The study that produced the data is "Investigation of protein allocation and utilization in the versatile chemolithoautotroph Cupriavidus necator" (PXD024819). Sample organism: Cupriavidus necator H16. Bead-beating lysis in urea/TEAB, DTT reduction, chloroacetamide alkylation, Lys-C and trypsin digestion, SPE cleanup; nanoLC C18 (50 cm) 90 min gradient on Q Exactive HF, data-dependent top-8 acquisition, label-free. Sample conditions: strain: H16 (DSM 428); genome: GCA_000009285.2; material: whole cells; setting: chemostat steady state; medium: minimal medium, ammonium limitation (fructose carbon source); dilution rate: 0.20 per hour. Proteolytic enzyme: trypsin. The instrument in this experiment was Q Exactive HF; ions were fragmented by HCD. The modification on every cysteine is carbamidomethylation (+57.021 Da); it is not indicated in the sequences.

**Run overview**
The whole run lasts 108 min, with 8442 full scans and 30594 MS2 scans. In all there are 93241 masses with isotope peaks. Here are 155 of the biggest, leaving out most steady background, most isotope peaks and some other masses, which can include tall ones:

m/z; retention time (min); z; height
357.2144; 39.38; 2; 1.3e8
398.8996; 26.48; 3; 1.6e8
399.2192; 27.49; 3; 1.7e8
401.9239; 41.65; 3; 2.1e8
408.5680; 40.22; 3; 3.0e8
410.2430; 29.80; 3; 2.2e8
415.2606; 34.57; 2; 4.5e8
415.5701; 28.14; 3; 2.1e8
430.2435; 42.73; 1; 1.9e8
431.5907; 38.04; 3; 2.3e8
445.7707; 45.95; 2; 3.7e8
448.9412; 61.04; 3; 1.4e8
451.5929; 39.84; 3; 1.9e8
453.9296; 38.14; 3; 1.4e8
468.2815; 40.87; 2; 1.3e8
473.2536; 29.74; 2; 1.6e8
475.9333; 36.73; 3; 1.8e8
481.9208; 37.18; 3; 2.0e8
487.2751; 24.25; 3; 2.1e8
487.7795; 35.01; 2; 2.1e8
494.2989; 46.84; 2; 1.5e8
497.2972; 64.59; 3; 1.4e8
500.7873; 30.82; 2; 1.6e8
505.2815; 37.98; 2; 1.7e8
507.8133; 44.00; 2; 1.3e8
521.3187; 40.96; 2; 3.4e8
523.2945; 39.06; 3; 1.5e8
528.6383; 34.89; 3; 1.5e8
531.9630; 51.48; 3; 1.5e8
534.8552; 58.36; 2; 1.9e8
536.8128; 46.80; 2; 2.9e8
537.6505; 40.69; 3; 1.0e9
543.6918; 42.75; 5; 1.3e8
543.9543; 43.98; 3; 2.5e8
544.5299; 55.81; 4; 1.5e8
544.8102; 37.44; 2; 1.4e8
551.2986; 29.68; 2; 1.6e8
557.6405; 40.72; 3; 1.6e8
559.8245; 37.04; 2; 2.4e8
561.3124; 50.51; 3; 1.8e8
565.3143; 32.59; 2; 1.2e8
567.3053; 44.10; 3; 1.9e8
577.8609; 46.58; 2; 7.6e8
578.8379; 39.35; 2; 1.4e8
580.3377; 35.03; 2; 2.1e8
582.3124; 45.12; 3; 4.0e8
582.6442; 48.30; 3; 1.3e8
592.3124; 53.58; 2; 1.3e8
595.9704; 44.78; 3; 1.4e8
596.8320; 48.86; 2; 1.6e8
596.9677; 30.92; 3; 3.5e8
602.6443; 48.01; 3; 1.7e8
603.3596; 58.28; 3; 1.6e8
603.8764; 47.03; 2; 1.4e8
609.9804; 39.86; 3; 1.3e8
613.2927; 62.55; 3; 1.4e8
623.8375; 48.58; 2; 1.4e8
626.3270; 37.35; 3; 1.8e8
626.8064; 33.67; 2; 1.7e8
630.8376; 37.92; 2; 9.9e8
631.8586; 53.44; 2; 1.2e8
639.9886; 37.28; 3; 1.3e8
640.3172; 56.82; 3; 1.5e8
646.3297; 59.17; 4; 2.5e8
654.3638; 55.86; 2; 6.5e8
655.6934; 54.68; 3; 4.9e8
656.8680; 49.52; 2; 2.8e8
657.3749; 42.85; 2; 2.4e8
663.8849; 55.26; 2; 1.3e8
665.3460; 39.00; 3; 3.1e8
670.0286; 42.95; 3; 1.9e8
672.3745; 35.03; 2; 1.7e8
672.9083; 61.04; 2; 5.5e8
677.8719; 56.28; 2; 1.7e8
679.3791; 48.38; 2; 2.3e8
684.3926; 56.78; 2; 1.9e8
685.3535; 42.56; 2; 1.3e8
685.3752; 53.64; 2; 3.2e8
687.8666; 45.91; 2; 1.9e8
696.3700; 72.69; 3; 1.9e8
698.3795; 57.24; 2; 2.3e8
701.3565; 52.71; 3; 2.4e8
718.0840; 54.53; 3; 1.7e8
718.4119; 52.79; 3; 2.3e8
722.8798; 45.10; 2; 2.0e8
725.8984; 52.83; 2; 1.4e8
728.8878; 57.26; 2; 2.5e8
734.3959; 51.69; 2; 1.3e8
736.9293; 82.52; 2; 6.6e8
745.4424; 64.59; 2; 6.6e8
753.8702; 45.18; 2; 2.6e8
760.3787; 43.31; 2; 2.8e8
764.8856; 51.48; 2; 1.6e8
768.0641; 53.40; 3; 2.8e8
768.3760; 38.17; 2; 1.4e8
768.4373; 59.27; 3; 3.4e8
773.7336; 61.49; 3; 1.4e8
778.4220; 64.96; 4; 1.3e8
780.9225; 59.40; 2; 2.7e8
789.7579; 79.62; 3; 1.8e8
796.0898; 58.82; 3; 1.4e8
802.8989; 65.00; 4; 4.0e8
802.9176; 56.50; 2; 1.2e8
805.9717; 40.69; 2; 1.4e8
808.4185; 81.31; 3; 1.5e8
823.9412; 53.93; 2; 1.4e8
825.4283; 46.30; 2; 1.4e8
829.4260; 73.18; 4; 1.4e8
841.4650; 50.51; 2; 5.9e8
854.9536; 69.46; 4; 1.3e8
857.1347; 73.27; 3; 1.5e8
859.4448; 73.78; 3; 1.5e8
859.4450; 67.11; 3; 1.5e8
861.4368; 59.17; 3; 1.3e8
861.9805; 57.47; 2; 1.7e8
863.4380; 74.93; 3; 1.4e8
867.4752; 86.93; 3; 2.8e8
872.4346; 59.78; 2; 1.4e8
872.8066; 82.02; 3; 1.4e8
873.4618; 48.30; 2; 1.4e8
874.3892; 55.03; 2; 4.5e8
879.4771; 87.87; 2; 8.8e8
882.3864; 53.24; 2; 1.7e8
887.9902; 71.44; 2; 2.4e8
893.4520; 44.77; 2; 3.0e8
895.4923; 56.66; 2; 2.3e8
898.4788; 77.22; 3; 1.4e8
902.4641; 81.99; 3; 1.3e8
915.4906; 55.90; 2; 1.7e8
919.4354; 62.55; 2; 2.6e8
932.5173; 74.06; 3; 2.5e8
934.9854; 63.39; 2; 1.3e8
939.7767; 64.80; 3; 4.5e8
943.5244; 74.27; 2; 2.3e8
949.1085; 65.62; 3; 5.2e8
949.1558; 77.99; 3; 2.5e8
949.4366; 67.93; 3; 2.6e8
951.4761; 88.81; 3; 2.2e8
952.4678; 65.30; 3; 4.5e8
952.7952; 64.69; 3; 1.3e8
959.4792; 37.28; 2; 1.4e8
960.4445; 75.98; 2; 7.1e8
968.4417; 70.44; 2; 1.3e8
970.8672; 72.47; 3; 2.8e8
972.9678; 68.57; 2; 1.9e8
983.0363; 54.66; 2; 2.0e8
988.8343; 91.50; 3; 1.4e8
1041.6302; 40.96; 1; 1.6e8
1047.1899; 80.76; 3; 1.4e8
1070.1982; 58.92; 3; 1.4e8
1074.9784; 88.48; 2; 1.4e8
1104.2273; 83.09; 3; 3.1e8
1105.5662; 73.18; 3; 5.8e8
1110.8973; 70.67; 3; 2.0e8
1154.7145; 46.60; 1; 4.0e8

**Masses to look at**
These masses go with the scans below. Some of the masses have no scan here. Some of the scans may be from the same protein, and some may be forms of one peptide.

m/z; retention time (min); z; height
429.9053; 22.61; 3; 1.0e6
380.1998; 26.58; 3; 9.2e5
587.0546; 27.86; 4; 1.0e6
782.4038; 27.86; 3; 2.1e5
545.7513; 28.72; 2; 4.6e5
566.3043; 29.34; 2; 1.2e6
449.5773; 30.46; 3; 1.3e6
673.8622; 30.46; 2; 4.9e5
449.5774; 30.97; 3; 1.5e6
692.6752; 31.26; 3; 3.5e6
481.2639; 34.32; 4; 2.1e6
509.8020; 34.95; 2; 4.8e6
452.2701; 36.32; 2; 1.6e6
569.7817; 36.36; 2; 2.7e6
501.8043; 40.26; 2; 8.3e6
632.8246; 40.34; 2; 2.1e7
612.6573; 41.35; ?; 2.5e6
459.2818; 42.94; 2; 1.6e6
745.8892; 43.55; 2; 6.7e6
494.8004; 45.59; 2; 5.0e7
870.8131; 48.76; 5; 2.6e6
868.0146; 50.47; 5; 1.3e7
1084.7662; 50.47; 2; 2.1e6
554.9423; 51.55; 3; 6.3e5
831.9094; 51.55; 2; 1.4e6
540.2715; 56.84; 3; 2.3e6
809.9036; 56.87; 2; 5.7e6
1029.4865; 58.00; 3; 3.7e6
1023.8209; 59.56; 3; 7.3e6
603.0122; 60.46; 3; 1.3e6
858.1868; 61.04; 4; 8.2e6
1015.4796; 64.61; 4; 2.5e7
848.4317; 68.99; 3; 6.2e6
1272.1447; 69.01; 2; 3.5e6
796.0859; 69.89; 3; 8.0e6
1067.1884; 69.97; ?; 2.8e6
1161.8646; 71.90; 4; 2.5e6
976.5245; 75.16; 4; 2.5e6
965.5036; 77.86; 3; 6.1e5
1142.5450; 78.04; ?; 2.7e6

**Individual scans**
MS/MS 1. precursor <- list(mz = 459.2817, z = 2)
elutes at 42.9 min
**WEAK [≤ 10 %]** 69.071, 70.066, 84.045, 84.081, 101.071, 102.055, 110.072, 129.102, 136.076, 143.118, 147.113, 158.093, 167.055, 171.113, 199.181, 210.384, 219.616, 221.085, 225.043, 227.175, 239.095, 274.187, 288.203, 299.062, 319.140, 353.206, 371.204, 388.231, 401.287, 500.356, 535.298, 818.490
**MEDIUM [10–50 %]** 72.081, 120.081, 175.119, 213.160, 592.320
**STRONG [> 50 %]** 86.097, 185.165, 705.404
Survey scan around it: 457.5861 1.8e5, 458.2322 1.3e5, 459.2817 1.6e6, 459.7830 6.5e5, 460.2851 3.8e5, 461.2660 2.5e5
Proposed sequence: VIIGFNVR
Probability: 0.99
Other candidates: none
Peak assignments: {"72.081": "V immonium", "86.097": "L/I immonium", "120.081": "F immonium", "143.118": "int(IG-CO)", "158.093": "y1-NH3", "171.113": "int(IG)", "175.119": "y1", "185.165": "a2", "199.181": "int(II-CO)", "213.160": "b2", "227.175": "int(II)", "274.187": "y2", "319.140": "int(GFN)", "353.206": "y6 2+", "371.204": "y3-NH3", "388.231": "y3", "535.298": "y4", "592.320": "y5", "705.404": "y6", "818.490": "y7"}

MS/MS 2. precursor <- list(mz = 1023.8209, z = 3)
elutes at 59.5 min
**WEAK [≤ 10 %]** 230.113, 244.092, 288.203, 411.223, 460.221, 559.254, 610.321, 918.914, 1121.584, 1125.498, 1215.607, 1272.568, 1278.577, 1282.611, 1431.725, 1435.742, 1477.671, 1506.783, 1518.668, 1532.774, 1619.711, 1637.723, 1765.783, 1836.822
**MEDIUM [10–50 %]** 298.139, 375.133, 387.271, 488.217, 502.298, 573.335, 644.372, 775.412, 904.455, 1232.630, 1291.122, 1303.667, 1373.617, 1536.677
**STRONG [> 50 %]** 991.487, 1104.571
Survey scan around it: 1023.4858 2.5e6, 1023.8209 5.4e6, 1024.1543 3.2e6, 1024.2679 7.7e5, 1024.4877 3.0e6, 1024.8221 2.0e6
Proposed sequence: MDQIAEQTAHFTYTQAQLSEMAADVLR via the M+1 peak
Probability: 0.99
Other candidates: none
Peak assignments: {"230.113": "int(QT)", "244.092": "int(DQ)", "288.203": "y2", "375.133": "b3", "387.271": "y3", "460.221": "a4", "488.217": "b4", "502.298": "y4", "559.254": "b5", "573.335": "y5", "644.372": "y6", "775.412": "y7", "904.455": "y8", "918.914": "b16 2+", "991.487": "y9", "1104.571": "y10", "1125.498": "b10", "1215.607": "y11-NH3", "1232.630": "y11", "1272.568": "b11", "1282.611": "y23-NH3 2+", "1291.122": "y23 2+", "1303.667": "y12", "1373.617": "b12", "1431.725": "y13", "1518.668": "b13-H2O", "1532.774": "y14", "1536.677": "b13", "1619.711": "b14-H2O", "1637.723": "b14", "1765.783": "b15", "1836.822": "b16"}

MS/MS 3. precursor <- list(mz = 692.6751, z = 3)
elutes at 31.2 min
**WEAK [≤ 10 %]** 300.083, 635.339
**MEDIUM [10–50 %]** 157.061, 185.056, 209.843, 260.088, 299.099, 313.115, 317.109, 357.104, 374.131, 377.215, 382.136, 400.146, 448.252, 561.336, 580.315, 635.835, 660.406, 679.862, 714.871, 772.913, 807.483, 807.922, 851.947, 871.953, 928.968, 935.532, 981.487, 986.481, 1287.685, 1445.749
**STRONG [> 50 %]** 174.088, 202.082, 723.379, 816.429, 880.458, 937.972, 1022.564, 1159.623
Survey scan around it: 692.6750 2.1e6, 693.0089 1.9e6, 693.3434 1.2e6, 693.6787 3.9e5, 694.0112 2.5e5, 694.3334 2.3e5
Proposed sequence: NSDGASVSAQHSQFVLATTR
Probability: 0.99
Other candidates: none
Peak assignments: {"174.088": "a2", "185.056": "b2-NH3", "202.082": "b2", "260.088": "int(SDG)", "299.099": "b3-H2O", "300.083": "b3-NH3", "317.109": "b3", "357.104": "b4-NH3", "374.131": "b4", "377.215": "y3", "448.252": "y4", "561.336": "y5", "580.315": "y10 2+", "635.339": "y11-H2O 2+", "635.835": "y11-NH3 2+", "660.406": "y6", "679.862": "y12 2+", "714.871": "y13-NH3 2+", "723.379": "y13 2+", "772.913": "y14 2+", "807.922": "y15-NH3 2+", "816.429": "y15 2+", "851.947": "y16 2+", "871.953": "y17-NH3 2+", "880.458": "y17 2+", "928.968": "y18-H2O 2+", "935.532": "y8", "937.972": "y18 2+", "981.487": "y19 2+", "1022.564": "y9", "1159.623": "y10", "1287.685": "y11", "1445.749": "y13"}

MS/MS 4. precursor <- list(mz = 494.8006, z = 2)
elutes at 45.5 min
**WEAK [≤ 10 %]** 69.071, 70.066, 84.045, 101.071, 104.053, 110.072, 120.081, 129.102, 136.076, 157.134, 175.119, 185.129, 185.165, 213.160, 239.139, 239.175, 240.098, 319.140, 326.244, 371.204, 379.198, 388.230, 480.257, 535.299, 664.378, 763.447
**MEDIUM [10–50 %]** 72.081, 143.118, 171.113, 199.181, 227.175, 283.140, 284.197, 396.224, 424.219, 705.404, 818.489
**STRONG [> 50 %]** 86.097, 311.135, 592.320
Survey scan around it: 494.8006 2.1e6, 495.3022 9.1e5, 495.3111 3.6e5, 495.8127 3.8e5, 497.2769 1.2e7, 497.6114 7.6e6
Compared with scan 1, the neutral mass is about 71.04 Da heavier. Recurring here: that scan's y1, y3, y4, y5, y6 and y7. Shifted by that mass: scan 1's b2 to 284.197 (b3 here).
Proposed sequence: AVIIGFNVR
Probability: 0.99
Other candidates: none
Peak assignments: {"72.081": "V immonium", "86.097": "L/I immonium", "120.081": "F immonium", "143.118": "a2", "171.113": "b2", "175.119": "y1", "185.165": "int(VI-CO)", "199.181": "int(II-CO)", "213.160": "int(VI)", "227.175": "int(II)", "284.197": "b3", "319.140": "int(GFN)", "326.244": "int(VII)", "371.204": "y3-NH3", "388.230": "y3", "535.299": "y4", "592.320": "y5", "705.404": "y6", "818.489": "y7"}

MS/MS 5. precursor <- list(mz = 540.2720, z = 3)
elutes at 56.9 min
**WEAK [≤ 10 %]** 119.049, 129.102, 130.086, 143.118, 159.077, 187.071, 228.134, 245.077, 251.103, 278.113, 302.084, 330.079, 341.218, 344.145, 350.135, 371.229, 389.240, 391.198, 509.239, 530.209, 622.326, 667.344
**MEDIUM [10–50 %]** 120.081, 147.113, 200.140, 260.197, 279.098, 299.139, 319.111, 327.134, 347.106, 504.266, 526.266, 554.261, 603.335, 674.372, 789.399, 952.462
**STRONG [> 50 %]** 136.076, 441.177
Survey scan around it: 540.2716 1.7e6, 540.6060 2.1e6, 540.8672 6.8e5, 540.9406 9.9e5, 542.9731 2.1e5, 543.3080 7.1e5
Proposed sequence: YYNIIYDAVDEIK
Probability: 0.99
Other candidates: none
Peak assignments: {"129.102": "y1-H2O", "130.086": "y1-NH3", "136.076": "Y immonium", "147.113": "y1", "159.077": "int(DA-CO)", "187.071": "int(DA)", "200.140": "int(NI-CO)", "228.134": "int(NI)", "245.077": "int(DE)", "251.103": "int(YD-CO)", "260.197": "y2", "278.113": "int(YN)", "279.098": "int(YD)", "299.139": "a2", "327.134": "b2", "341.218": "int(NII)", "344.145": "int(VDE)", "350.135": "int(YDA)", "371.229": "y3-H2O", "389.240": "y3", "391.198": "int(YNI)", "441.177": "b3", "504.266": "y4", "526.266": "a4", "554.261": "b4", "603.335": "y5", "667.344": "b5", "674.372": "y6", "789.399": "y7", "952.462": "y8"}

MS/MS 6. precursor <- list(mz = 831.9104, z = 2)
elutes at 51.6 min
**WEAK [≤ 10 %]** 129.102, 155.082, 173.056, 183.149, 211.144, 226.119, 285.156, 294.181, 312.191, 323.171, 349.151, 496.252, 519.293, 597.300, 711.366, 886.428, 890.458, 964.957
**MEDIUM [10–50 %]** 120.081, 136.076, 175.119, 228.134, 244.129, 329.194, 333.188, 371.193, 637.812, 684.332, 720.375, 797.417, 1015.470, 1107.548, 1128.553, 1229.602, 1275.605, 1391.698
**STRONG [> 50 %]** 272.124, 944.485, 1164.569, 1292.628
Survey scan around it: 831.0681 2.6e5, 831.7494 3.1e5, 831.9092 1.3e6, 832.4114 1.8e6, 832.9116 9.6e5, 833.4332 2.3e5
Proposed sequence: DGVVQGYFLSTYSAR
Probability: 0.99
Other candidates: none
Peak assignments: {"120.081": "F immonium", "136.076": "Y immonium", "173.056": "b2", "175.119": "y1", "228.134": "int(VQ)", "244.129": "a3", "272.124": "b3", "285.156": "int(VQG)", "333.188": "y3", "349.151": "int(QGY)", "371.193": "b4", "496.252": "y4", "597.300": "y5", "637.812": "y11-H2O 2+", "684.332": "y6", "797.417": "y7", "944.485": "y8", "1107.548": "y9", "1164.569": "y10", "1275.605": "y11-NH3", "1292.628": "y11", "1391.698": "y12"}

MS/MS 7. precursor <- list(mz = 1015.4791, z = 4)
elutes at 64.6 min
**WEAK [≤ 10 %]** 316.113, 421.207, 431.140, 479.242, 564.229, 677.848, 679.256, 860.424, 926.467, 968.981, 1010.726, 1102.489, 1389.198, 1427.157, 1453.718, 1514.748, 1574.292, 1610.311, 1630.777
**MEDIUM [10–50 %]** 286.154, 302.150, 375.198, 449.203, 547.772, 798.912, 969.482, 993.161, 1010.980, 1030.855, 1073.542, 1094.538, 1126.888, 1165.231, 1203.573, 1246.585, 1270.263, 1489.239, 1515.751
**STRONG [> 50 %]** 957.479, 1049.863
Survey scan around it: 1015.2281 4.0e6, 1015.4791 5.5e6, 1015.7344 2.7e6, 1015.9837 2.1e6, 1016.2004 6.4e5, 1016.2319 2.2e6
Proposed sequence: FTAEDDCAGLAEEELLERAPQDLELFHPWALDAER via the M+2 peak
Probability: 0.99
Other candidates: none
Peak assignments: {"286.154": "y2-H2O", "302.150": "b3-H2O", "316.113": "int(AED)", "375.198": "y3", "421.207": "a4", "431.140": "int(AEDD)", "449.203": "b4", "479.242": "y8 2+", "547.772": "y9 2+", "564.229": "b5", "677.848": "y11 2+", "679.256": "b6", "798.912": "y13 2+", "860.424": "y7", "926.467": "y23 3+", "957.479": "y8", "968.981": "y16 2+", "969.482": "y24 3+", "993.161": "y25 3+", "1010.726": "p-NH3 4+", "1010.980": "p-NH3 4+ iso1", "1030.855": "y26 3+", "1049.863": "y27 3+", "1073.542": "y28 3+", "1094.538": "y9", "1126.888": "y29 3+", "1165.231": "y30 3+", "1203.573": "y31 3+", "1246.585": "y32 3+", "1270.263": "y33 3+", "1389.198": "y23 2+", "1453.718": "y24 2+", "1489.239": "y25 2+", "1574.292": "y27 2+"}

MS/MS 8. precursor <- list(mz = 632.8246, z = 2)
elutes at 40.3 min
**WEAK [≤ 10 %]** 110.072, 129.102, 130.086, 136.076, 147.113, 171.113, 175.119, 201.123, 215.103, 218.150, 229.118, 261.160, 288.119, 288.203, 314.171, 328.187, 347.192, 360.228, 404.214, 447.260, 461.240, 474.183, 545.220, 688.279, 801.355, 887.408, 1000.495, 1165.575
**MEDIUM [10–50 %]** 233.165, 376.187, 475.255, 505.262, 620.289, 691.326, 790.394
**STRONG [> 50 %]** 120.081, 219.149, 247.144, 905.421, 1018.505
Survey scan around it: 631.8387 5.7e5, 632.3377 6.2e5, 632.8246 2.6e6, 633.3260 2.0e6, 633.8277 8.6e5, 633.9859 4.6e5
Proposed sequence: VFLDVADTGEAK
Probability: 0.99
Other candidates: none
Peak assignments: {"120.081": "F immonium", "129.102": "y1-H2O", "130.086": "y1-NH3", "147.113": "y1", "171.113": "int(VA)", "201.123": "y2-NH3", "215.103": "int(DV)", "218.150": "y2", "219.149": "a2", "229.118": "int(LD)", "233.165": "int(FL-CO)", "247.144": "b2", "261.160": "int(FL)", "288.119": "int(ADT)", "328.187": "int(LDV)", "347.192": "y3", "360.228": "b3", "376.187": "int(FLD)", "404.214": "y4", "447.260": "a4", "475.255": "b4", "505.262": "y5", "620.289": "y6", "691.326": "y7", "790.394": "y8", "887.408": "y9-H2O", "905.421": "y9", "1000.495": "y10-H2O", "1018.505": "y10", "1165.575": "y11"}

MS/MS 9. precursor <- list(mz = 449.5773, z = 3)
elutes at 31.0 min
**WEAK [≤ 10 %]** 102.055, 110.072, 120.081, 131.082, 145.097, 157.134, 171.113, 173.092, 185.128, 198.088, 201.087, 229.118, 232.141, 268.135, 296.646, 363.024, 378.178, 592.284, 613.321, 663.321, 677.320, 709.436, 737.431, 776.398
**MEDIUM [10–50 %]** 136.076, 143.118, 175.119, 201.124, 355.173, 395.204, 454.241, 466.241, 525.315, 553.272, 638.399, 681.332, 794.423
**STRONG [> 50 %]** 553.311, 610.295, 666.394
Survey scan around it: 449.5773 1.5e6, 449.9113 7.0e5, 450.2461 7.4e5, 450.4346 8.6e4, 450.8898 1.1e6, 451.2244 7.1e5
Proposed sequence: (+26)-RGDVVLAGSAYGR
Probability: 0.80
Other candidates: something else 0.20
Peak assignments: {"136.076": "Y immonium", "157.134": "int(LA-CO)", "175.119": "y1", "185.128": "int(LA)", "232.141": "y2", "268.135": "y5-H2O 2+", "296.646": "y6-H2O 2+", "355.173": "b3", "378.178": "y3-NH3", "395.204": "y3", "454.241": "b4", "466.241": "y4", "525.315": "a5", "553.272": "y5", "553.311": "b5", "592.284": "y6-H2O", "610.295": "y6", "638.399": "a6", "663.321": "y7-H2O", "666.394": "b6", "681.332": "y7", "709.436": "a7", "737.431": "b7", "776.398": "y8-H2O", "794.423": "y8"}

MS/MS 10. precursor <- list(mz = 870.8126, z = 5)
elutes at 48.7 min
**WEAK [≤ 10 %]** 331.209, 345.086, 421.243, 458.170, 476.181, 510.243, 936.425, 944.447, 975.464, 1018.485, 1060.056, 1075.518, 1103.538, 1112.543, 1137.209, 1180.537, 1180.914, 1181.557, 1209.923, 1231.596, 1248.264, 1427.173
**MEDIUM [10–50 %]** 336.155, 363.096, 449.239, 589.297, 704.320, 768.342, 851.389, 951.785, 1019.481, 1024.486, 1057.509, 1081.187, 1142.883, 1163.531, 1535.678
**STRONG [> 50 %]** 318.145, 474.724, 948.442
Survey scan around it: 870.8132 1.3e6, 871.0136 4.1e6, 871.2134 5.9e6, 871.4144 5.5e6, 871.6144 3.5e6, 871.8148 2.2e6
Proposed sequence: STFLCDSLGQAVFAPHIQIHEQPHTPGAM(ox)GSAPFDEEGVR
Probability: 0.90
Other candidates: none
Peak assignments: {"318.145": "b3-H2O", "331.209": "y3", "336.155": "b3", "345.086": "int(CDS-H2O)", "363.096": "int(CDS)", "421.243": "a4", "449.239": "b4", "474.724": "y8 2+", "476.181": "int(LCDS)", "510.243": "y9 2+", "589.297": "y5", "704.320": "y6", "768.342": "y15 2+", "851.389": "y7", "948.442": "y8", "951.785": "y26 3+", "975.464": "y27 3+", "1019.481": "y9", "1024.486": "y28 3+", "1057.509": "y29 3+", "1081.187": "y30 3+", "1103.538": "b20-NH3 2+", "1142.883": "y32 3+", "1163.531": "y11", "1180.537": "b11", "1231.596": "b22-H2O 2+", "1427.173": "y26 2+", "1535.678": "y15"}

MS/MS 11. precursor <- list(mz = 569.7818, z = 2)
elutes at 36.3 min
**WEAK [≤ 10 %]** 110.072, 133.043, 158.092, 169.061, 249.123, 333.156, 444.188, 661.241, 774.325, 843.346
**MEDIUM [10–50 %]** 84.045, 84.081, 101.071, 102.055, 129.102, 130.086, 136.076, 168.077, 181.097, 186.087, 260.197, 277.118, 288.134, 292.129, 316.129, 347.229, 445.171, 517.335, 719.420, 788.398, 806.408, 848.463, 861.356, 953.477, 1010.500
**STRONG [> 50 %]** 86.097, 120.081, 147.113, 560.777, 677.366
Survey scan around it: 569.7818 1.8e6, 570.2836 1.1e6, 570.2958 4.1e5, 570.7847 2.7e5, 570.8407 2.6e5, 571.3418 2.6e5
Proposed sequence: QGFECGLSIK
Probability: 0.99
Other candidates: none
Peak assignments: {"84.045": "E-H2O immonium", "84.081": "K-NH3 immonium", "86.097": "L/I immonium", "101.071": "a1", "102.055": "E immonium", "120.081": "F immonium", "129.102": "y1-H2O", "130.086": "y1-NH3", "133.043": "C(cam) immonium", "147.113": "y1", "158.092": "a2", "168.077": "b2-H2O", "169.061": "b2-NH3", "186.087": "b2", "249.123": "int(FE-CO)", "260.197": "y2", "277.118": "int(FE)", "316.129": "b3-NH3", "333.156": "b3", "347.229": "y3", "444.188": "b4-H2O", "445.171": "b4-NH3", "517.335": "y5", "560.777": "p-H2O 2+", "661.241": "b6-H2O", "677.366": "y6", "774.325": "b7-H2O", "788.398": "y7-H2O", "806.408": "y7", "861.356": "b8-H2O", "953.477": "y8", "1010.500": "y9"}

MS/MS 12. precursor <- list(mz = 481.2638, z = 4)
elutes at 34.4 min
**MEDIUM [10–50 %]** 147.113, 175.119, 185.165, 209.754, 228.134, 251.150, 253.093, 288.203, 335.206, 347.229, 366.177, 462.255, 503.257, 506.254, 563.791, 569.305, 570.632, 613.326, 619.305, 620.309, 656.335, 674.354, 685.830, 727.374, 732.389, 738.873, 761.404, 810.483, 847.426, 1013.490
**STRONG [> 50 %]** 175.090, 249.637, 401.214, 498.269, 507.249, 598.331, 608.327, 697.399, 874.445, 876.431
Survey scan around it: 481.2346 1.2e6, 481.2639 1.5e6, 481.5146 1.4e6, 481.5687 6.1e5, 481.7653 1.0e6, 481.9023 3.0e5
Proposed sequence: VLRNN(deam)VVIHDGELDSLK
Probability: 0.50
Other candidates: VLRN(deam)NVVIHDGELDSLK 0.45
Peak assignments (first sequence): {"147.113": "y1", "185.165": "a2", "251.150": "int(IH)", "253.093": "int(HD)", "347.229": "y3", "366.177": "int(IHD)", "462.255": "y4", "507.249": "y9 2+", "563.791": "y10 2+", "570.632": "y15 3+", "598.331": "b5", "608.327": "y16 3+", "613.326": "y11 2+", "674.354": "b12 2+", "697.399": "b6", "761.404": "y7", "876.431": "y8", "1013.490": "y9"}

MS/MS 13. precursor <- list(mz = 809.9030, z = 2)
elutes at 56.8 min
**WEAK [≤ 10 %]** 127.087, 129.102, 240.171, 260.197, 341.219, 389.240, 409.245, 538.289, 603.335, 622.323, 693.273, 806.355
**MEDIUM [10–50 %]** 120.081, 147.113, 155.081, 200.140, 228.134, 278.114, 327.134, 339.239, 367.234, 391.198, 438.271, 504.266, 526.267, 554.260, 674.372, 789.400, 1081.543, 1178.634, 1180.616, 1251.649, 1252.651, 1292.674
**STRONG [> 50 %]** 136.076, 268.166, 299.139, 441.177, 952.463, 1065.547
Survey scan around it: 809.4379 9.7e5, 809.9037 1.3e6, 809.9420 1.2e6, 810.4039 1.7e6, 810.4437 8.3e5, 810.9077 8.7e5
The same neutral mass as scan 5, at another charge and at about the same time. The peaks in common include scan 5's y1, y2, y3, y4, y5, y6, y7 and y8.
Proposed sequence: YYNIIYDAVDEIK
Probability: 0.99
Other candidates: none
Peak assignments: {"129.102": "y1-H2O", "136.076": "Y immonium", "147.113": "y1", "200.140": "int(NI-CO)", "228.134": "int(NI)", "260.197": "y2", "278.114": "int(YN)", "299.139": "a2", "327.134": "b2", "341.219": "int(NII)", "389.240": "y3", "391.198": "int(YNI)", "441.177": "b3", "504.266": "y4", "526.267": "a4", "554.260": "b4", "603.335": "y5", "674.372": "y6", "789.400": "y7", "952.463": "y8", "1065.547": "y9", "1178.634": "y10", "1292.674": "y11"}

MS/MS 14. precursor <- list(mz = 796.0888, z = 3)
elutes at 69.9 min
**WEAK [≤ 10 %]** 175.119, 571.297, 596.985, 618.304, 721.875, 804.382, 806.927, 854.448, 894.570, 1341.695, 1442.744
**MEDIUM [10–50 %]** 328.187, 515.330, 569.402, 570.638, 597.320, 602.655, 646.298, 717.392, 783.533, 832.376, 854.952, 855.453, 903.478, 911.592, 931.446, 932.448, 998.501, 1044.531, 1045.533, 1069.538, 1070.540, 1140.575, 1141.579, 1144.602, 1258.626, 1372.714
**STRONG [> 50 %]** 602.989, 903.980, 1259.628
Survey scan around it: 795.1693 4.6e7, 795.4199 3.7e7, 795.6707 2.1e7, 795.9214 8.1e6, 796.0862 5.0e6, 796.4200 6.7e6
Proposed sequence: LENMLEQMAEGEVQTLPLIVK via the M+1 peak
Probability: 0.60
Other candidates: something else 0.40
Peak assignments: {"569.402": "y5", "783.533": "y7", "894.570": "y8-NH3", "911.592": "y8"}

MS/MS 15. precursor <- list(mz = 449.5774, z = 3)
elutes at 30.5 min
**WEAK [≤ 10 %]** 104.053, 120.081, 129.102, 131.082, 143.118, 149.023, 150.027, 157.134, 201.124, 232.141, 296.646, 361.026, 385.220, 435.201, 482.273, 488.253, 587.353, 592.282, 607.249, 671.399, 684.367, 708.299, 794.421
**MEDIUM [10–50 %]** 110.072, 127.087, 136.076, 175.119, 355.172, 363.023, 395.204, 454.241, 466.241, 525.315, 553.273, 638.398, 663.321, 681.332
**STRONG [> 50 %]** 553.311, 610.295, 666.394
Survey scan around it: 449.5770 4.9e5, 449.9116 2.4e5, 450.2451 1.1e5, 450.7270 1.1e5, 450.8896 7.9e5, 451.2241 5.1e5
Proposed sequence: (+26)-RGDVVLAGSAYGR
Probability: 0.85
Other candidates: something else 0.15
Peak assignments: {"136.076": "Y immonium", "175.119": "y1", "232.141": "y2", "296.646": "y6-H2O 2+", "355.172": "b3", "395.204": "y3", "454.241": "b4", "466.241": "y4", "525.315": "a5", "553.273": "y5", "553.311": "b5", "592.282": "y6-H2O", "610.295": "y6", "638.398": "a6", "663.321": "y7-H2O", "666.394": "b6", "681.332": "y7", "794.421": "y8"}

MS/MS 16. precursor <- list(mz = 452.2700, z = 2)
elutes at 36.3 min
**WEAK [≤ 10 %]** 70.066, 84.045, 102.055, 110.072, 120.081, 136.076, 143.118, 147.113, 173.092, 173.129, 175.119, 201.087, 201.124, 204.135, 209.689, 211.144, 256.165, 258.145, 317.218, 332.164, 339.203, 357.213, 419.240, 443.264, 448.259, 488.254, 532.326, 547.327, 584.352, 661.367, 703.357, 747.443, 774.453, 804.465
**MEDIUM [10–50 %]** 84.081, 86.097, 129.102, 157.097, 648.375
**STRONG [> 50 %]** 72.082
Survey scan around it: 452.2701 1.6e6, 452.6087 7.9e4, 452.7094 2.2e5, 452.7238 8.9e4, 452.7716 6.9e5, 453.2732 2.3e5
Proposed sequence: VGVTVMIGK
Probability: 0.99
Other candidates: none
Peak assignments: {"72.082": "V immonium", "84.081": "K-NH3 immonium", "86.097": "L/I immonium", "129.102": "a2", "147.113": "y1", "157.097": "b2", "173.129": "int(VT-CO)", "201.124": "int(VT)", "204.135": "y2", "256.165": "b3", "258.145": "int(GVT)", "317.218": "y3", "332.164": "int(TVM)", "339.203": "b4-H2O", "357.213": "b4", "443.264": "p-H2O 2+", "448.259": "y4", "547.327": "y5", "648.375": "y6", "747.443": "y7", "804.465": "y8"}

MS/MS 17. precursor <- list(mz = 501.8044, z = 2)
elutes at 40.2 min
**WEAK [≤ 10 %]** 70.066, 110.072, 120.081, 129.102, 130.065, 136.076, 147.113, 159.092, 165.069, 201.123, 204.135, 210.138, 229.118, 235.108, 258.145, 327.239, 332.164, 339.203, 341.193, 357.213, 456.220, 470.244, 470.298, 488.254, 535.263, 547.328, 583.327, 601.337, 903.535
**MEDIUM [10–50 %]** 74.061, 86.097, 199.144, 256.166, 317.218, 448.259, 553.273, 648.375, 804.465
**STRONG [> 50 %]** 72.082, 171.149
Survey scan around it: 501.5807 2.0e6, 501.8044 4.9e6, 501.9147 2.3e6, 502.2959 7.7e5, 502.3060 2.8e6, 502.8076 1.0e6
Relative to scan 16, the neutral mass is about 99.07 Da heavier. Shared peaks include that scan's y1, y2, y3, y4, y5, y6 and y8. Moved by the same mass: scan 16's b2 to 256.166 (b3 here).
Proposed sequence: VVGVTVMIGK
Probability: 0.99
Other candidates: none
Peak assignments: {"72.082": "V immonium", "74.061": "T immonium", "86.097": "L/I immonium", "129.102": "y1-H2O", "147.113": "y1", "171.149": "a2", "199.144": "b2", "201.123": "int(VT)", "204.135": "y2", "256.166": "b3", "258.145": "int(GVT)", "317.218": "y3", "332.164": "int(TVM)", "357.213": "int(VGVT)", "448.259": "y4", "547.328": "y5", "648.375": "y6", "804.465": "y8", "903.535": "y9"}

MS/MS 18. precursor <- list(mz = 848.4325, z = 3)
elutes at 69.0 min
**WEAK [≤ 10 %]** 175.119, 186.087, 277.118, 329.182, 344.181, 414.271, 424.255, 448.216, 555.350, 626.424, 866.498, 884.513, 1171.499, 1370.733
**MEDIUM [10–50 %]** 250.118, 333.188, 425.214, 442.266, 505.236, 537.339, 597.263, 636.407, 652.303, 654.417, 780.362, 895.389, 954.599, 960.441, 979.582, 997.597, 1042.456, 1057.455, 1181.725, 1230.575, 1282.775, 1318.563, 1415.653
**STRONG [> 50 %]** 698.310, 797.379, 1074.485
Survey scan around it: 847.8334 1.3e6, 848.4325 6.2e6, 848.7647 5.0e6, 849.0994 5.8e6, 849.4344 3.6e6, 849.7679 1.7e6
Proposed sequence: LGTGLLVTELMGQGVNYVTGDYSR
Probability: 0.99
Other candidates: none
Peak assignments: {"175.119": "y1", "186.087": "int(GQ)", "329.182": "b4", "344.181": "int(TEL)", "414.271": "a5", "424.255": "b5-H2O", "425.214": "y3", "442.266": "b5", "537.339": "b6-H2O", "555.350": "b6", "597.263": "y5", "626.424": "a7", "636.407": "b7-H2O", "654.417": "b7", "698.310": "y6", "797.379": "y7", "866.498": "b9-H2O", "884.513": "b9", "960.441": "y8", "979.582": "b10-H2O", "997.597": "b10", "1057.455": "y9-NH3", "1074.485": "y9", "1230.575": "y11", "1370.733": "b14", "1415.653": "y13"}

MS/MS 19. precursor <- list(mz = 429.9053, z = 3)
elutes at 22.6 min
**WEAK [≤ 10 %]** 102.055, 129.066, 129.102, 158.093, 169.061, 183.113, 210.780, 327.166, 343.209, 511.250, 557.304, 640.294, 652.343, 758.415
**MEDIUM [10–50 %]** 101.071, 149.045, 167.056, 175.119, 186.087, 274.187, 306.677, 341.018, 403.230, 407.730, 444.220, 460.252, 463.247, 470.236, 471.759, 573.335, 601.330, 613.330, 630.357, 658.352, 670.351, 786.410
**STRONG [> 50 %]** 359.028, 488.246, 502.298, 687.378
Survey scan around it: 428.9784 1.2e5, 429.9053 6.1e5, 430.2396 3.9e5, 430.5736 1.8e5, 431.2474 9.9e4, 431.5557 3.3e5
Proposed sequence: RETTIGQVEVR
Probability: 0.99
Other candidates: none
Peak assignments: {"101.071": "Q immonium", "102.055": "E immonium", "158.093": "y1-NH3", "175.119": "y1", "186.087": "int(GQ)", "274.187": "y2", "306.677": "y5-H2O 2+", "403.230": "y3", "460.252": "a4", "470.236": "b4-H2O", "488.246": "b4", "502.298": "y4", "557.304": "b10 2+", "573.335": "a5", "601.330": "b5", "613.330": "y5-NH3", "630.357": "y5", "658.352": "b6", "670.351": "y6-NH3", "687.378": "y6", "758.415": "a7", "786.410": "b7"}

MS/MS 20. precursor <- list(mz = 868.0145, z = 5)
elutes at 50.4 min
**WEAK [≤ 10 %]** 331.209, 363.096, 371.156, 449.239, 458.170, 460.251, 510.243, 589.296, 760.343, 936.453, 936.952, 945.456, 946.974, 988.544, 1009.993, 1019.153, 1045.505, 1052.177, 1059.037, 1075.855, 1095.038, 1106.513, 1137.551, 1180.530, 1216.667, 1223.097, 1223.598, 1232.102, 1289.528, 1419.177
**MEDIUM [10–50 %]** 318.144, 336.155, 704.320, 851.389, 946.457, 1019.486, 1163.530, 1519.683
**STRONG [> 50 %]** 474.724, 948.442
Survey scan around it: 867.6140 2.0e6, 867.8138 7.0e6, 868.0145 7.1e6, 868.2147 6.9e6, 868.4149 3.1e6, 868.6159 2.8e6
Proposed sequence: STFLCDSLGQAVFAPHIQIHEQPHTPGAMGSAPFDEEGVR via the M+2 peak
Probability: 0.90
Other candidates: none
Peak assignments: {"318.144": "b3-H2O", "331.209": "y3", "336.155": "b3", "363.096": "int(CDS)", "449.239": "b4", "460.251": "y4", "474.724": "y8 2+", "510.243": "y9 2+", "589.296": "y5", "704.320": "y6", "760.343": "y15 2+", "851.389": "y7", "946.457": "y26 3+", "948.442": "y8", "1019.153": "y28 3+", "1019.486": "y9", "1052.177": "y29 3+", "1075.855": "y30 3+", "1106.513": "y10", "1137.551": "y32 3+", "1163.530": "y11", "1180.530": "b11", "1419.177": "y26 2+", "1519.683": "y15"}

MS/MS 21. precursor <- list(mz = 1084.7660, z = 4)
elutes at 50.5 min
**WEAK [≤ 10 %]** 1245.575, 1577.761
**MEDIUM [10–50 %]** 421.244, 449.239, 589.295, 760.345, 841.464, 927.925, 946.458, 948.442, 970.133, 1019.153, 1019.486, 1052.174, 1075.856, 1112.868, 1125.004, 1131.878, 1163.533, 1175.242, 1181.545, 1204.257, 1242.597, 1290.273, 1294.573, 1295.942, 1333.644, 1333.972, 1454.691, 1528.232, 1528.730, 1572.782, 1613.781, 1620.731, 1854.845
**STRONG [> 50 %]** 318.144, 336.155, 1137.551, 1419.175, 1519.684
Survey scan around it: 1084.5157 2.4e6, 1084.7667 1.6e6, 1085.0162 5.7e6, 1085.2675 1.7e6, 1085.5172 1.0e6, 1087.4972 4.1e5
Proposed sequence: STFLCDSLGQAVFAPHIQIHEQPHTPGAMGSAPFDEEGVR via the M+2 peak
Probability: 0.98
Other candidates: none
Peak assignments: {"318.144": "b3-H2O", "336.155": "b3", "421.244": "a4", "449.239": "b4", "589.295": "y5", "760.345": "y15 2+", "927.925": "y18 2+", "946.458": "y26 3+", "948.442": "y8", "970.133": "y27 3+", "1019.153": "y28 3+", "1019.486": "y9", "1052.174": "y29 3+", "1075.856": "y30 3+", "1125.004": "y21 2+", "1137.551": "y32 3+", "1163.533": "y11", "1175.242": "y33 3+", "1181.545": "y22 2+", "1204.257": "y34 3+", "1242.597": "y35 3+", "1245.575": "y23 2+", "1294.573": "y12", "1295.942": "y36 3+", "1333.644": "y37 3+", "1333.972": "y37 3+ iso1", "1419.175": "y26 2+", "1454.691": "y27 2+", "1519.684": "y15", "1528.232": "y28 2+", "1528.730": "y28 2+ iso1", "1577.761": "y29 2+", "1620.731": "y16", "1854.845": "y18"}

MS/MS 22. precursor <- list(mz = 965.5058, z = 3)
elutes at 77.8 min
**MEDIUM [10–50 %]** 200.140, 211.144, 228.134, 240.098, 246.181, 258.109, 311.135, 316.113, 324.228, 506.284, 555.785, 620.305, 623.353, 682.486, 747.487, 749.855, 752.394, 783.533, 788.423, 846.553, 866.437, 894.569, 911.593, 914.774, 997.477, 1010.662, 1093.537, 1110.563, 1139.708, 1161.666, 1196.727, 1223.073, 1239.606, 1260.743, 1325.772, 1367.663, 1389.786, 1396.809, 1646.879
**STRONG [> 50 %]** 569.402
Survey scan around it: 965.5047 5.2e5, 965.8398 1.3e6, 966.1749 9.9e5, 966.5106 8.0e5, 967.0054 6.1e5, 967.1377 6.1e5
Proposed sequence: (pyro)-QQAAKLENMLEQMAEGEVQTLPLIVK
Probability: 0.99
Other candidates: none
Peak assignments: {"200.140": "int(AK)", "211.144": "int(LP)", "228.134": "int(VQ)", "240.098": "b2", "246.181": "y2", "258.109": "int(EQ)", "311.135": "b3", "316.113": "int(EGE)", "324.228": "int(LPL)", "555.785": "b10 2+", "569.402": "y5", "620.305": "b11 2+", "623.353": "b6", "682.486": "y6", "749.855": "b13 2+", "752.394": "b7", "783.533": "y7", "866.437": "b8", "894.569": "y8-NH3", "911.593": "y8", "997.477": "b9", "1010.662": "y9", "1093.537": "b10-NH3", "1110.563": "b10", "1139.708": "y10", "1196.727": "y11", "1239.606": "b11", "1325.772": "y12", "1367.663": "b12", "1396.809": "y13"}

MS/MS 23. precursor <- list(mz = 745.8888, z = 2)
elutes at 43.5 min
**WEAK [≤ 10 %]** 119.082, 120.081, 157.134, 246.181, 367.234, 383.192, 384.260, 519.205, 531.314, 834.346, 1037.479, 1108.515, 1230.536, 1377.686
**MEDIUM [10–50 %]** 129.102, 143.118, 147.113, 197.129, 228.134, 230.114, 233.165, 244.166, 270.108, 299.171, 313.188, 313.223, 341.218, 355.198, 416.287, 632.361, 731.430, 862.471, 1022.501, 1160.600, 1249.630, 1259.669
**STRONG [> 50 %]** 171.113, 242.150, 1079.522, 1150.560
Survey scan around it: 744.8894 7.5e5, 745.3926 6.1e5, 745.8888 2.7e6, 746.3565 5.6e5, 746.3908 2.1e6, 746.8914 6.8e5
Proposed sequence: IGAVAGCMVTDGLVK
Probability: 0.99
Other candidates: none
Peak assignments: {"129.102": "y1-H2O", "143.118": "a2", "147.113": "y1", "171.113": "b2", "228.134": "int(GAV)", "242.150": "b3", "246.181": "y2", "299.171": "int(GAVA)", "313.223": "a4", "341.218": "b4", "416.287": "y4", "531.314": "y5", "632.361": "y6", "731.430": "y7", "862.471": "y8", "1022.501": "y9", "1079.522": "y10", "1150.560": "y11", "1249.630": "y12", "1377.686": "y14"}

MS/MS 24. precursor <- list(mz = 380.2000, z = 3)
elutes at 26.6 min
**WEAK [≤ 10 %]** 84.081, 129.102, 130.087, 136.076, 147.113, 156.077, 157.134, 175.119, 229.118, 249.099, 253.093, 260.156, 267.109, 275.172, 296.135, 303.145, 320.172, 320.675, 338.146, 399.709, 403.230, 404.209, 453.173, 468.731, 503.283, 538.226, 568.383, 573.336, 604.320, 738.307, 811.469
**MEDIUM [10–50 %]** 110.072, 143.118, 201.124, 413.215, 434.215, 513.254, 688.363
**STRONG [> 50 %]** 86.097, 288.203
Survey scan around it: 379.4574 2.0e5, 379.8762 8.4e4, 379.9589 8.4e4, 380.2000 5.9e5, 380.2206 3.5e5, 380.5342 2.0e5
Proposed sequence: LAEHN(deam)GIDIR
Probability: 0.99
Other candidates: none
Peak assignments: {"86.097": "L/I immonium", "110.072": "H immonium", "157.134": "a2", "175.119": "y1", "201.124": "int(ID-CO)", "229.118": "int(ID)", "249.099": "int(EH-H2O)", "253.093": "int(HN(deam))", "267.109": "int(EH)", "288.203": "y2", "338.146": "int(AEH)", "403.230": "y3", "404.209": "y7-H2O 2+", "413.215": "y7 2+", "453.173": "int(AEHN(deam))", "468.731": "y8-H2O 2+", "513.254": "y9 2+", "573.336": "y5", "688.363": "y6"}

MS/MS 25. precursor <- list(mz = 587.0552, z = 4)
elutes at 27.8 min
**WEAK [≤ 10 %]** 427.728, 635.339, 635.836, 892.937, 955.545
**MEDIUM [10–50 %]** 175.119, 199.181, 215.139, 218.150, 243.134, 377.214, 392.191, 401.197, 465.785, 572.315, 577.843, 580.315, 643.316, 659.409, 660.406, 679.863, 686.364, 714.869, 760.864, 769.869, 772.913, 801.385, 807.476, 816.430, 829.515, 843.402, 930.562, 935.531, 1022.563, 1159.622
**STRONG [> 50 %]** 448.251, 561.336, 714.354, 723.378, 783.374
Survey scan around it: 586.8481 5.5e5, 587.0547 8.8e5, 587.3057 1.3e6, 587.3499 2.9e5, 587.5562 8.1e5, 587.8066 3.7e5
Relative to scan 3, the neutral mass is about 269.19 Da heavier. Shared peaks include scan 3's y8, y9, y10, y10 2+, y12 2+, y13 2+, y14 2+ and y15 2+. Shifted by that mass: that scan's b4 to 643.316 (b6 here).
Proposed sequence: IRNSDGASVSAQHSQFVLATTR
Probability: 0.99
Other candidates: none
Peak assignments: {"175.119": "y1", "377.214": "y3", "392.191": "b8-H2O 2+", "401.197": "b8 2+", "448.251": "y4", "561.336": "y5", "580.315": "y10 2+", "635.339": "y11-H2O 2+", "635.836": "y11-NH3 2+", "643.316": "b6", "660.406": "y6", "679.863": "y12 2+", "714.354": "b7", "714.869": "y13-NH3 2+", "723.378": "y13 2+", "760.864": "b15-H2O 2+", "769.869": "b15 2+", "772.913": "y14 2+", "783.374": "b8-H2O", "801.385": "b8", "807.476": "y7", "816.430": "y15 2+", "843.402": "b16 2+", "892.937": "b17 2+", "935.531": "y8", "1022.563": "y9", "1159.622": "y10"}

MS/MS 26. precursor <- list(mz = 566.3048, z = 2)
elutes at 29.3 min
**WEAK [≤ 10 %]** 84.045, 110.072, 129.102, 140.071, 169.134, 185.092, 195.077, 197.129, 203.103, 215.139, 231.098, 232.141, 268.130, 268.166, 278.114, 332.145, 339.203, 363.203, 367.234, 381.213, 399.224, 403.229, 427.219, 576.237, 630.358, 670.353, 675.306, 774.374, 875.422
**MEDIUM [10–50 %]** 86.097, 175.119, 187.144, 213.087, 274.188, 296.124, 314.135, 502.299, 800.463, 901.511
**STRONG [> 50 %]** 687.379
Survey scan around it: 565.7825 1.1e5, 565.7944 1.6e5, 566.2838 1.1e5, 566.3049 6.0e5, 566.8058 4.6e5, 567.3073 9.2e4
Against scan 19, this peptide measures about 156.10 Da lighter. Recurring here: that scan's y1, y2, y3, y4, y5 and y6. Moved by the same mass: that scan's b4 to 332.145 (b3 here).
Proposed sequence: ETTIGQVEVR
Probability: 0.99
Other candidates: none
Peak assignments: {"84.045": "E-H2O immonium", "86.097": "L/I immonium", "175.119": "y1", "187.144": "int(TI-CO)", "197.129": "int(TI-H2O)", "203.103": "a2", "213.087": "b2-H2O", "215.139": "int(TI)", "231.098": "b2", "274.188": "y2", "314.135": "b3-H2O", "332.145": "b3", "403.229": "y3", "427.219": "b4-H2O", "502.299": "y4", "630.358": "y5", "670.353": "y6-NH3", "687.379": "y6", "800.463": "y7", "901.511": "y8"}

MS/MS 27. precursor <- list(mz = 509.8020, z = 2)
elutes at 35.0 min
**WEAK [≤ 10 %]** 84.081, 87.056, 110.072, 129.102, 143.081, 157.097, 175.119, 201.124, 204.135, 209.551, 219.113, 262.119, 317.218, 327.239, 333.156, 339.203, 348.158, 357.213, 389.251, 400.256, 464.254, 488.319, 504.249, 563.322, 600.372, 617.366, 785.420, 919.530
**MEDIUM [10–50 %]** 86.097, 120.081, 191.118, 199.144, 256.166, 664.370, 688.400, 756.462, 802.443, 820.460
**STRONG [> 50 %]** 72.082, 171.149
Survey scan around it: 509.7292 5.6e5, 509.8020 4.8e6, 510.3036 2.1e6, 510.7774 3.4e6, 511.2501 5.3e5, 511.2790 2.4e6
Relative to scan 17, this peptide measures about 16.00 Da heavier. Recurring here: that scan's b2, b3, y2 and y3. Shifted by that mass: that scan's y4 to 464.254, y5 to 563.322, y6 to 664.370, y8 to 820.460, y9 to 919.530.
Proposed sequence: VVGVTVM(ox)IGK
Probability: 0.99
Other candidates: none
Peak assignments: {"72.082": "V immonium", "84.081": "K-NH3 immonium", "86.097": "L/I immonium", "129.102": "y1-H2O", "157.097": "int(VG)", "171.149": "a2", "199.144": "b2", "201.124": "int(VT)", "204.135": "y2", "256.166": "b3", "317.218": "y3", "348.158": "int(TVM(ox))", "357.213": "int(VGVT)", "400.256": "y4-CH4SO", "464.254": "y4", "563.322": "y5", "600.372": "y6-CH4SO", "664.370": "y6", "756.462": "y8-CH4SO", "802.443": "y8-H2O", "820.460": "y8", "919.530": "y9"}
Looks chimeric with: AFNAEVTLR, 2+, precursor 510.78. Ions: y1 175.119, b2 219.113, b3 333.156, y3 389.251, y4 488.319, y5 617.366, y6 688.400

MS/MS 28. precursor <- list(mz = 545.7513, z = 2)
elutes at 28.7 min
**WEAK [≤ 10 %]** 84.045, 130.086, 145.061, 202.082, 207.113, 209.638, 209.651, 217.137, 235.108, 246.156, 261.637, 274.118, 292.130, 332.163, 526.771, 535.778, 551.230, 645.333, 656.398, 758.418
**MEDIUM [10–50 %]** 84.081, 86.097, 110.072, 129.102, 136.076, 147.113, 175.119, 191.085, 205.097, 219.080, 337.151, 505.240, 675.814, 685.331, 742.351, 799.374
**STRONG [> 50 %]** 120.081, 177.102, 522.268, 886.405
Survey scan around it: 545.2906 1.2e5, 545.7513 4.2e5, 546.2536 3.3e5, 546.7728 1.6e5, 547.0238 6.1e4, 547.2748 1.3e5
Proposed sequence: GFSGGYPYSR
Probability: 0.99
Other candidates: none
Peak assignments: {"120.081": "F immonium", "136.076": "Y immonium", "145.061": "int(SG)", "175.119": "y1", "177.102": "a2", "202.082": "int(SGG)", "205.097": "b2", "207.113": "int(FS-CO)", "235.108": "int(FS)", "274.118": "b3-H2O", "292.130": "b3", "505.240": "y4-NH3", "522.268": "y4", "551.230": "b6-H2O", "685.331": "y5", "742.351": "y6", "799.374": "y7", "886.405": "y8"}

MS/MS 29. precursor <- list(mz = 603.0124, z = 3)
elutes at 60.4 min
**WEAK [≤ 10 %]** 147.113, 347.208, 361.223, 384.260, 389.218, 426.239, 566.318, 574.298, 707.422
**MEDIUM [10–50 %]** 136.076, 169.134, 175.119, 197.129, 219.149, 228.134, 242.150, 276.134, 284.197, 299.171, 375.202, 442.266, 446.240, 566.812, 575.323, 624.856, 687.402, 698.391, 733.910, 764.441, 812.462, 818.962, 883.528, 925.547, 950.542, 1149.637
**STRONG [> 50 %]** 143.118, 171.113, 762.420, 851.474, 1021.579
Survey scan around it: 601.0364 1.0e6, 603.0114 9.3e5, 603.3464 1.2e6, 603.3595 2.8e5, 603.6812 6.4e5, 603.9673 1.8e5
Proposed sequence: GLLGAFVQAVSGGALYRK
Probability: 0.99
Other candidates: none
Peak assignments: {"136.076": "Y immonium", "143.118": "a2", "147.113": "y1", "171.113": "b2", "228.134": "int(VQ)", "242.150": "int(LGA)", "276.134": "int(GAF)", "284.197": "b3", "299.171": "int(VQA)", "375.202": "int(FVQ)", "389.218": "int(LGAF)", "426.239": "y8 2+", "446.240": "int(AFVQ)", "566.318": "y11-H2O 2+", "566.812": "y11-NH3 2+", "575.323": "y11 2+", "624.856": "y12 2+", "698.391": "y13 2+", "707.422": "y6", "733.910": "y14 2+", "762.420": "y15 2+", "764.441": "y7", "818.962": "y16 2+", "851.474": "y8", "950.542": "y9", "1021.579": "y10", "1149.637": "y11"}

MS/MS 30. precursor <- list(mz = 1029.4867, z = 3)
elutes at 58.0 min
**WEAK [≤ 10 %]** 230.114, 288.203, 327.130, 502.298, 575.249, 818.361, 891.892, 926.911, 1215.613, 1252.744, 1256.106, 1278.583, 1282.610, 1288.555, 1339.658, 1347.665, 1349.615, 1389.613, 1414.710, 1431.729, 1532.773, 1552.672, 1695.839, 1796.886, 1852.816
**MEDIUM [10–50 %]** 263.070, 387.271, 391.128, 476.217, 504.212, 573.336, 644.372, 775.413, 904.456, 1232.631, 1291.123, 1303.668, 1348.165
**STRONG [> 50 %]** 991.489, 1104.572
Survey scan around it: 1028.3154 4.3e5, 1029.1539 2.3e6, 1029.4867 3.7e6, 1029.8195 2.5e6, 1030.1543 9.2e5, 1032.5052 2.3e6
Proposed sequence: M(ox)DQIAEQTAHFTYTQAQLSEMAADVLR via the M+2 peak
Probability: 0.99
Other candidates: none
Peak assignments: {"230.114": "int(QT)", "263.070": "b2", "288.203": "y2", "327.130": "b3-CH4SO", "387.271": "y3", "391.128": "b3", "476.217": "a4", "502.298": "y4", "504.212": "b4", "573.336": "y5", "575.249": "b5", "644.372": "y6", "775.413": "y7", "818.361": "b14-H2O 2+", "904.456": "y8", "926.911": "b16 2+", "991.489": "y9", "1104.572": "y10", "1215.613": "y11-NH3", "1232.631": "y11", "1282.610": "y23-NH3 2+", "1288.555": "b11", "1291.123": "y23 2+", "1303.668": "y12", "1347.665": "y24 2+", "1348.165": "y24 2+ iso1", "1389.613": "b12", "1414.710": "y13-NH3", "1431.729": "y13", "1532.773": "y14", "1552.672": "b13", "1695.839": "y15", "1796.886": "y16", "1852.816": "b16"}

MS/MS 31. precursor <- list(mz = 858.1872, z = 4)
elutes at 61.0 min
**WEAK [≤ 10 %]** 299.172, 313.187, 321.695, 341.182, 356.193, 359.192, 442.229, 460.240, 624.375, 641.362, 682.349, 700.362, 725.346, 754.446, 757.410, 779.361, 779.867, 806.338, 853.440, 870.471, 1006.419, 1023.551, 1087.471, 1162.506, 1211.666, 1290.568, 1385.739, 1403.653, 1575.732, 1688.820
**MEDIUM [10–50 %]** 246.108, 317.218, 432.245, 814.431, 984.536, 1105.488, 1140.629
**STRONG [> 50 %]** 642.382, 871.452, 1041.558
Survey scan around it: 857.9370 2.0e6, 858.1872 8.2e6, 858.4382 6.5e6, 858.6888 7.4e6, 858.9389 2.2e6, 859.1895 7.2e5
Proposed sequence: no confident match

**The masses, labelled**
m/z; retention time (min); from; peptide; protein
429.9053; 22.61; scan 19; RETTIGQVEVR; infB
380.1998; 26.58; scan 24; LAEHN(deam)GIDIR; infB
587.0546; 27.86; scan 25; IRNSDGASVSAQHSQFVLATTR; pmbA
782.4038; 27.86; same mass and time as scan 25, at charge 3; IRNSDGASVSAQHSQFVLATTR; pmbA
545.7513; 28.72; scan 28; GFSGGYPYSR; pmbA
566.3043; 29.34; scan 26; ETTIGQVEVR; infB
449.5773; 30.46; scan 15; (+26)-RGDVVLAGSAYGR; infB
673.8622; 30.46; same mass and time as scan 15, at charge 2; (+26)-RGDVVLAGSAYGR; infB
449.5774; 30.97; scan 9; (+26)-RGDVVLAGSAYGR (uncertain); infB, if the peptide is right
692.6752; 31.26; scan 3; NSDGASVSAQHSQFVLATTR; pmbA
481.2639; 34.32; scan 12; VLRNN(deam)VVIHDGELDSLK (site uncertain); infB
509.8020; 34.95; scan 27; VVGVTVM(ox)IGK; pmbA
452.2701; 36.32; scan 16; VGVTVMIGK; pmbA
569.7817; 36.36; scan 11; QGFECGLSIK; infB
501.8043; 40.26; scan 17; VVGVTVMIGK; pmbA
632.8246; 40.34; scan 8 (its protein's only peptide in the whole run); VFLDVADTGEAK; Zinc-finger domain-containing protein (Q0KE62) (rests on one peptide)
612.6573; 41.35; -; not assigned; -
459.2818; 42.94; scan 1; VIIGFNVR; infB
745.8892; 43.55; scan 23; IGAVAGCMVTDGLVK; infB
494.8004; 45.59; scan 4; AVIIGFNVR; infB
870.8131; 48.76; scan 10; STFLCDSLGQAVFAPHIQIHEQPHTPGAM(ox)GSAPFDEEGVR; pmbA
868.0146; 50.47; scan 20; STFLCDSLGQAVFAPHIQIHEQPHTPGAMGSAPFDEEGVR via the M+2 peak; pmbA
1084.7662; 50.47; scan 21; STFLCDSLGQAVFAPHIQIHEQPHTPGAMGSAPFDEEGVR via the M+2 peak; pmbA
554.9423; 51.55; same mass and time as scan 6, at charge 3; DGVVQGYFLSTYSAR; pmbA
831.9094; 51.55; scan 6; DGVVQGYFLSTYSAR; pmbA
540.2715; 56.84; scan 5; YYNIIYDAVDEIK; infB
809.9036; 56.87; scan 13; YYNIIYDAVDEIK; infB
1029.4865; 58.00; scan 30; M(ox)DQIAEQTAHFTYTQAQLSEMAADVLR via the M+2 peak; pmbA
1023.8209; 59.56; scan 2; MDQIAEQTAHFTYTQAQLSEMAADVLR via the M+1 peak; pmbA
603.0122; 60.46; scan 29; GLLGAFVQAVSGGALYRK; pmbA
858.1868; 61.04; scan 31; not assigned; -
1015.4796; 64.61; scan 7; FTAEDDCAGLAEEELLERAPQDLELFHPWALDAER via the M+2 peak; pmbA
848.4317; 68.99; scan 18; LGTGLLVTELMGQGVNYVTGDYSR; pmbA
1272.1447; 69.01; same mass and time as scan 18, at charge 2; LGTGLLVTELMGQGVNYVTGDYSR; pmbA
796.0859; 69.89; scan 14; LENMLEQMAEGEVQTLPLIVK via the M+1 peak (uncertain); infB, if the peptide is right
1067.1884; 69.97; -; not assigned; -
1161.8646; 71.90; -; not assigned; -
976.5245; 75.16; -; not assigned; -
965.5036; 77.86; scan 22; (pyro)-QQAAKLENMLEQMAEGEVQTLPLIVK; infB
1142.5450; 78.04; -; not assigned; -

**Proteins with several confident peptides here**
- Scans 1, 4, 5, 11, 12, 13, 15, 19, 22, 23, 24 and 26: 11 peptides of Translation initiation factor IF-2 (infB, Q0K9B9). These scans cover residues 666-678, 742-767, 814-822, 830-852, 864-874, 882-896, 903-919 and 930-939 of its 962 residues. Scans 9 and 14 may belong here too.
- Scans 2, 3, 6, 7, 10, 16, 17, 18, 20, 21, 25, 27, 28, 29 and 30: 11 peptides of Metalloprotease PmbA (pmbA, Q0K887). These scans cover residues 1-27, 66-75, 103-137, 156-187, 256-313, 322-336 and 372-395 of its 455 residues.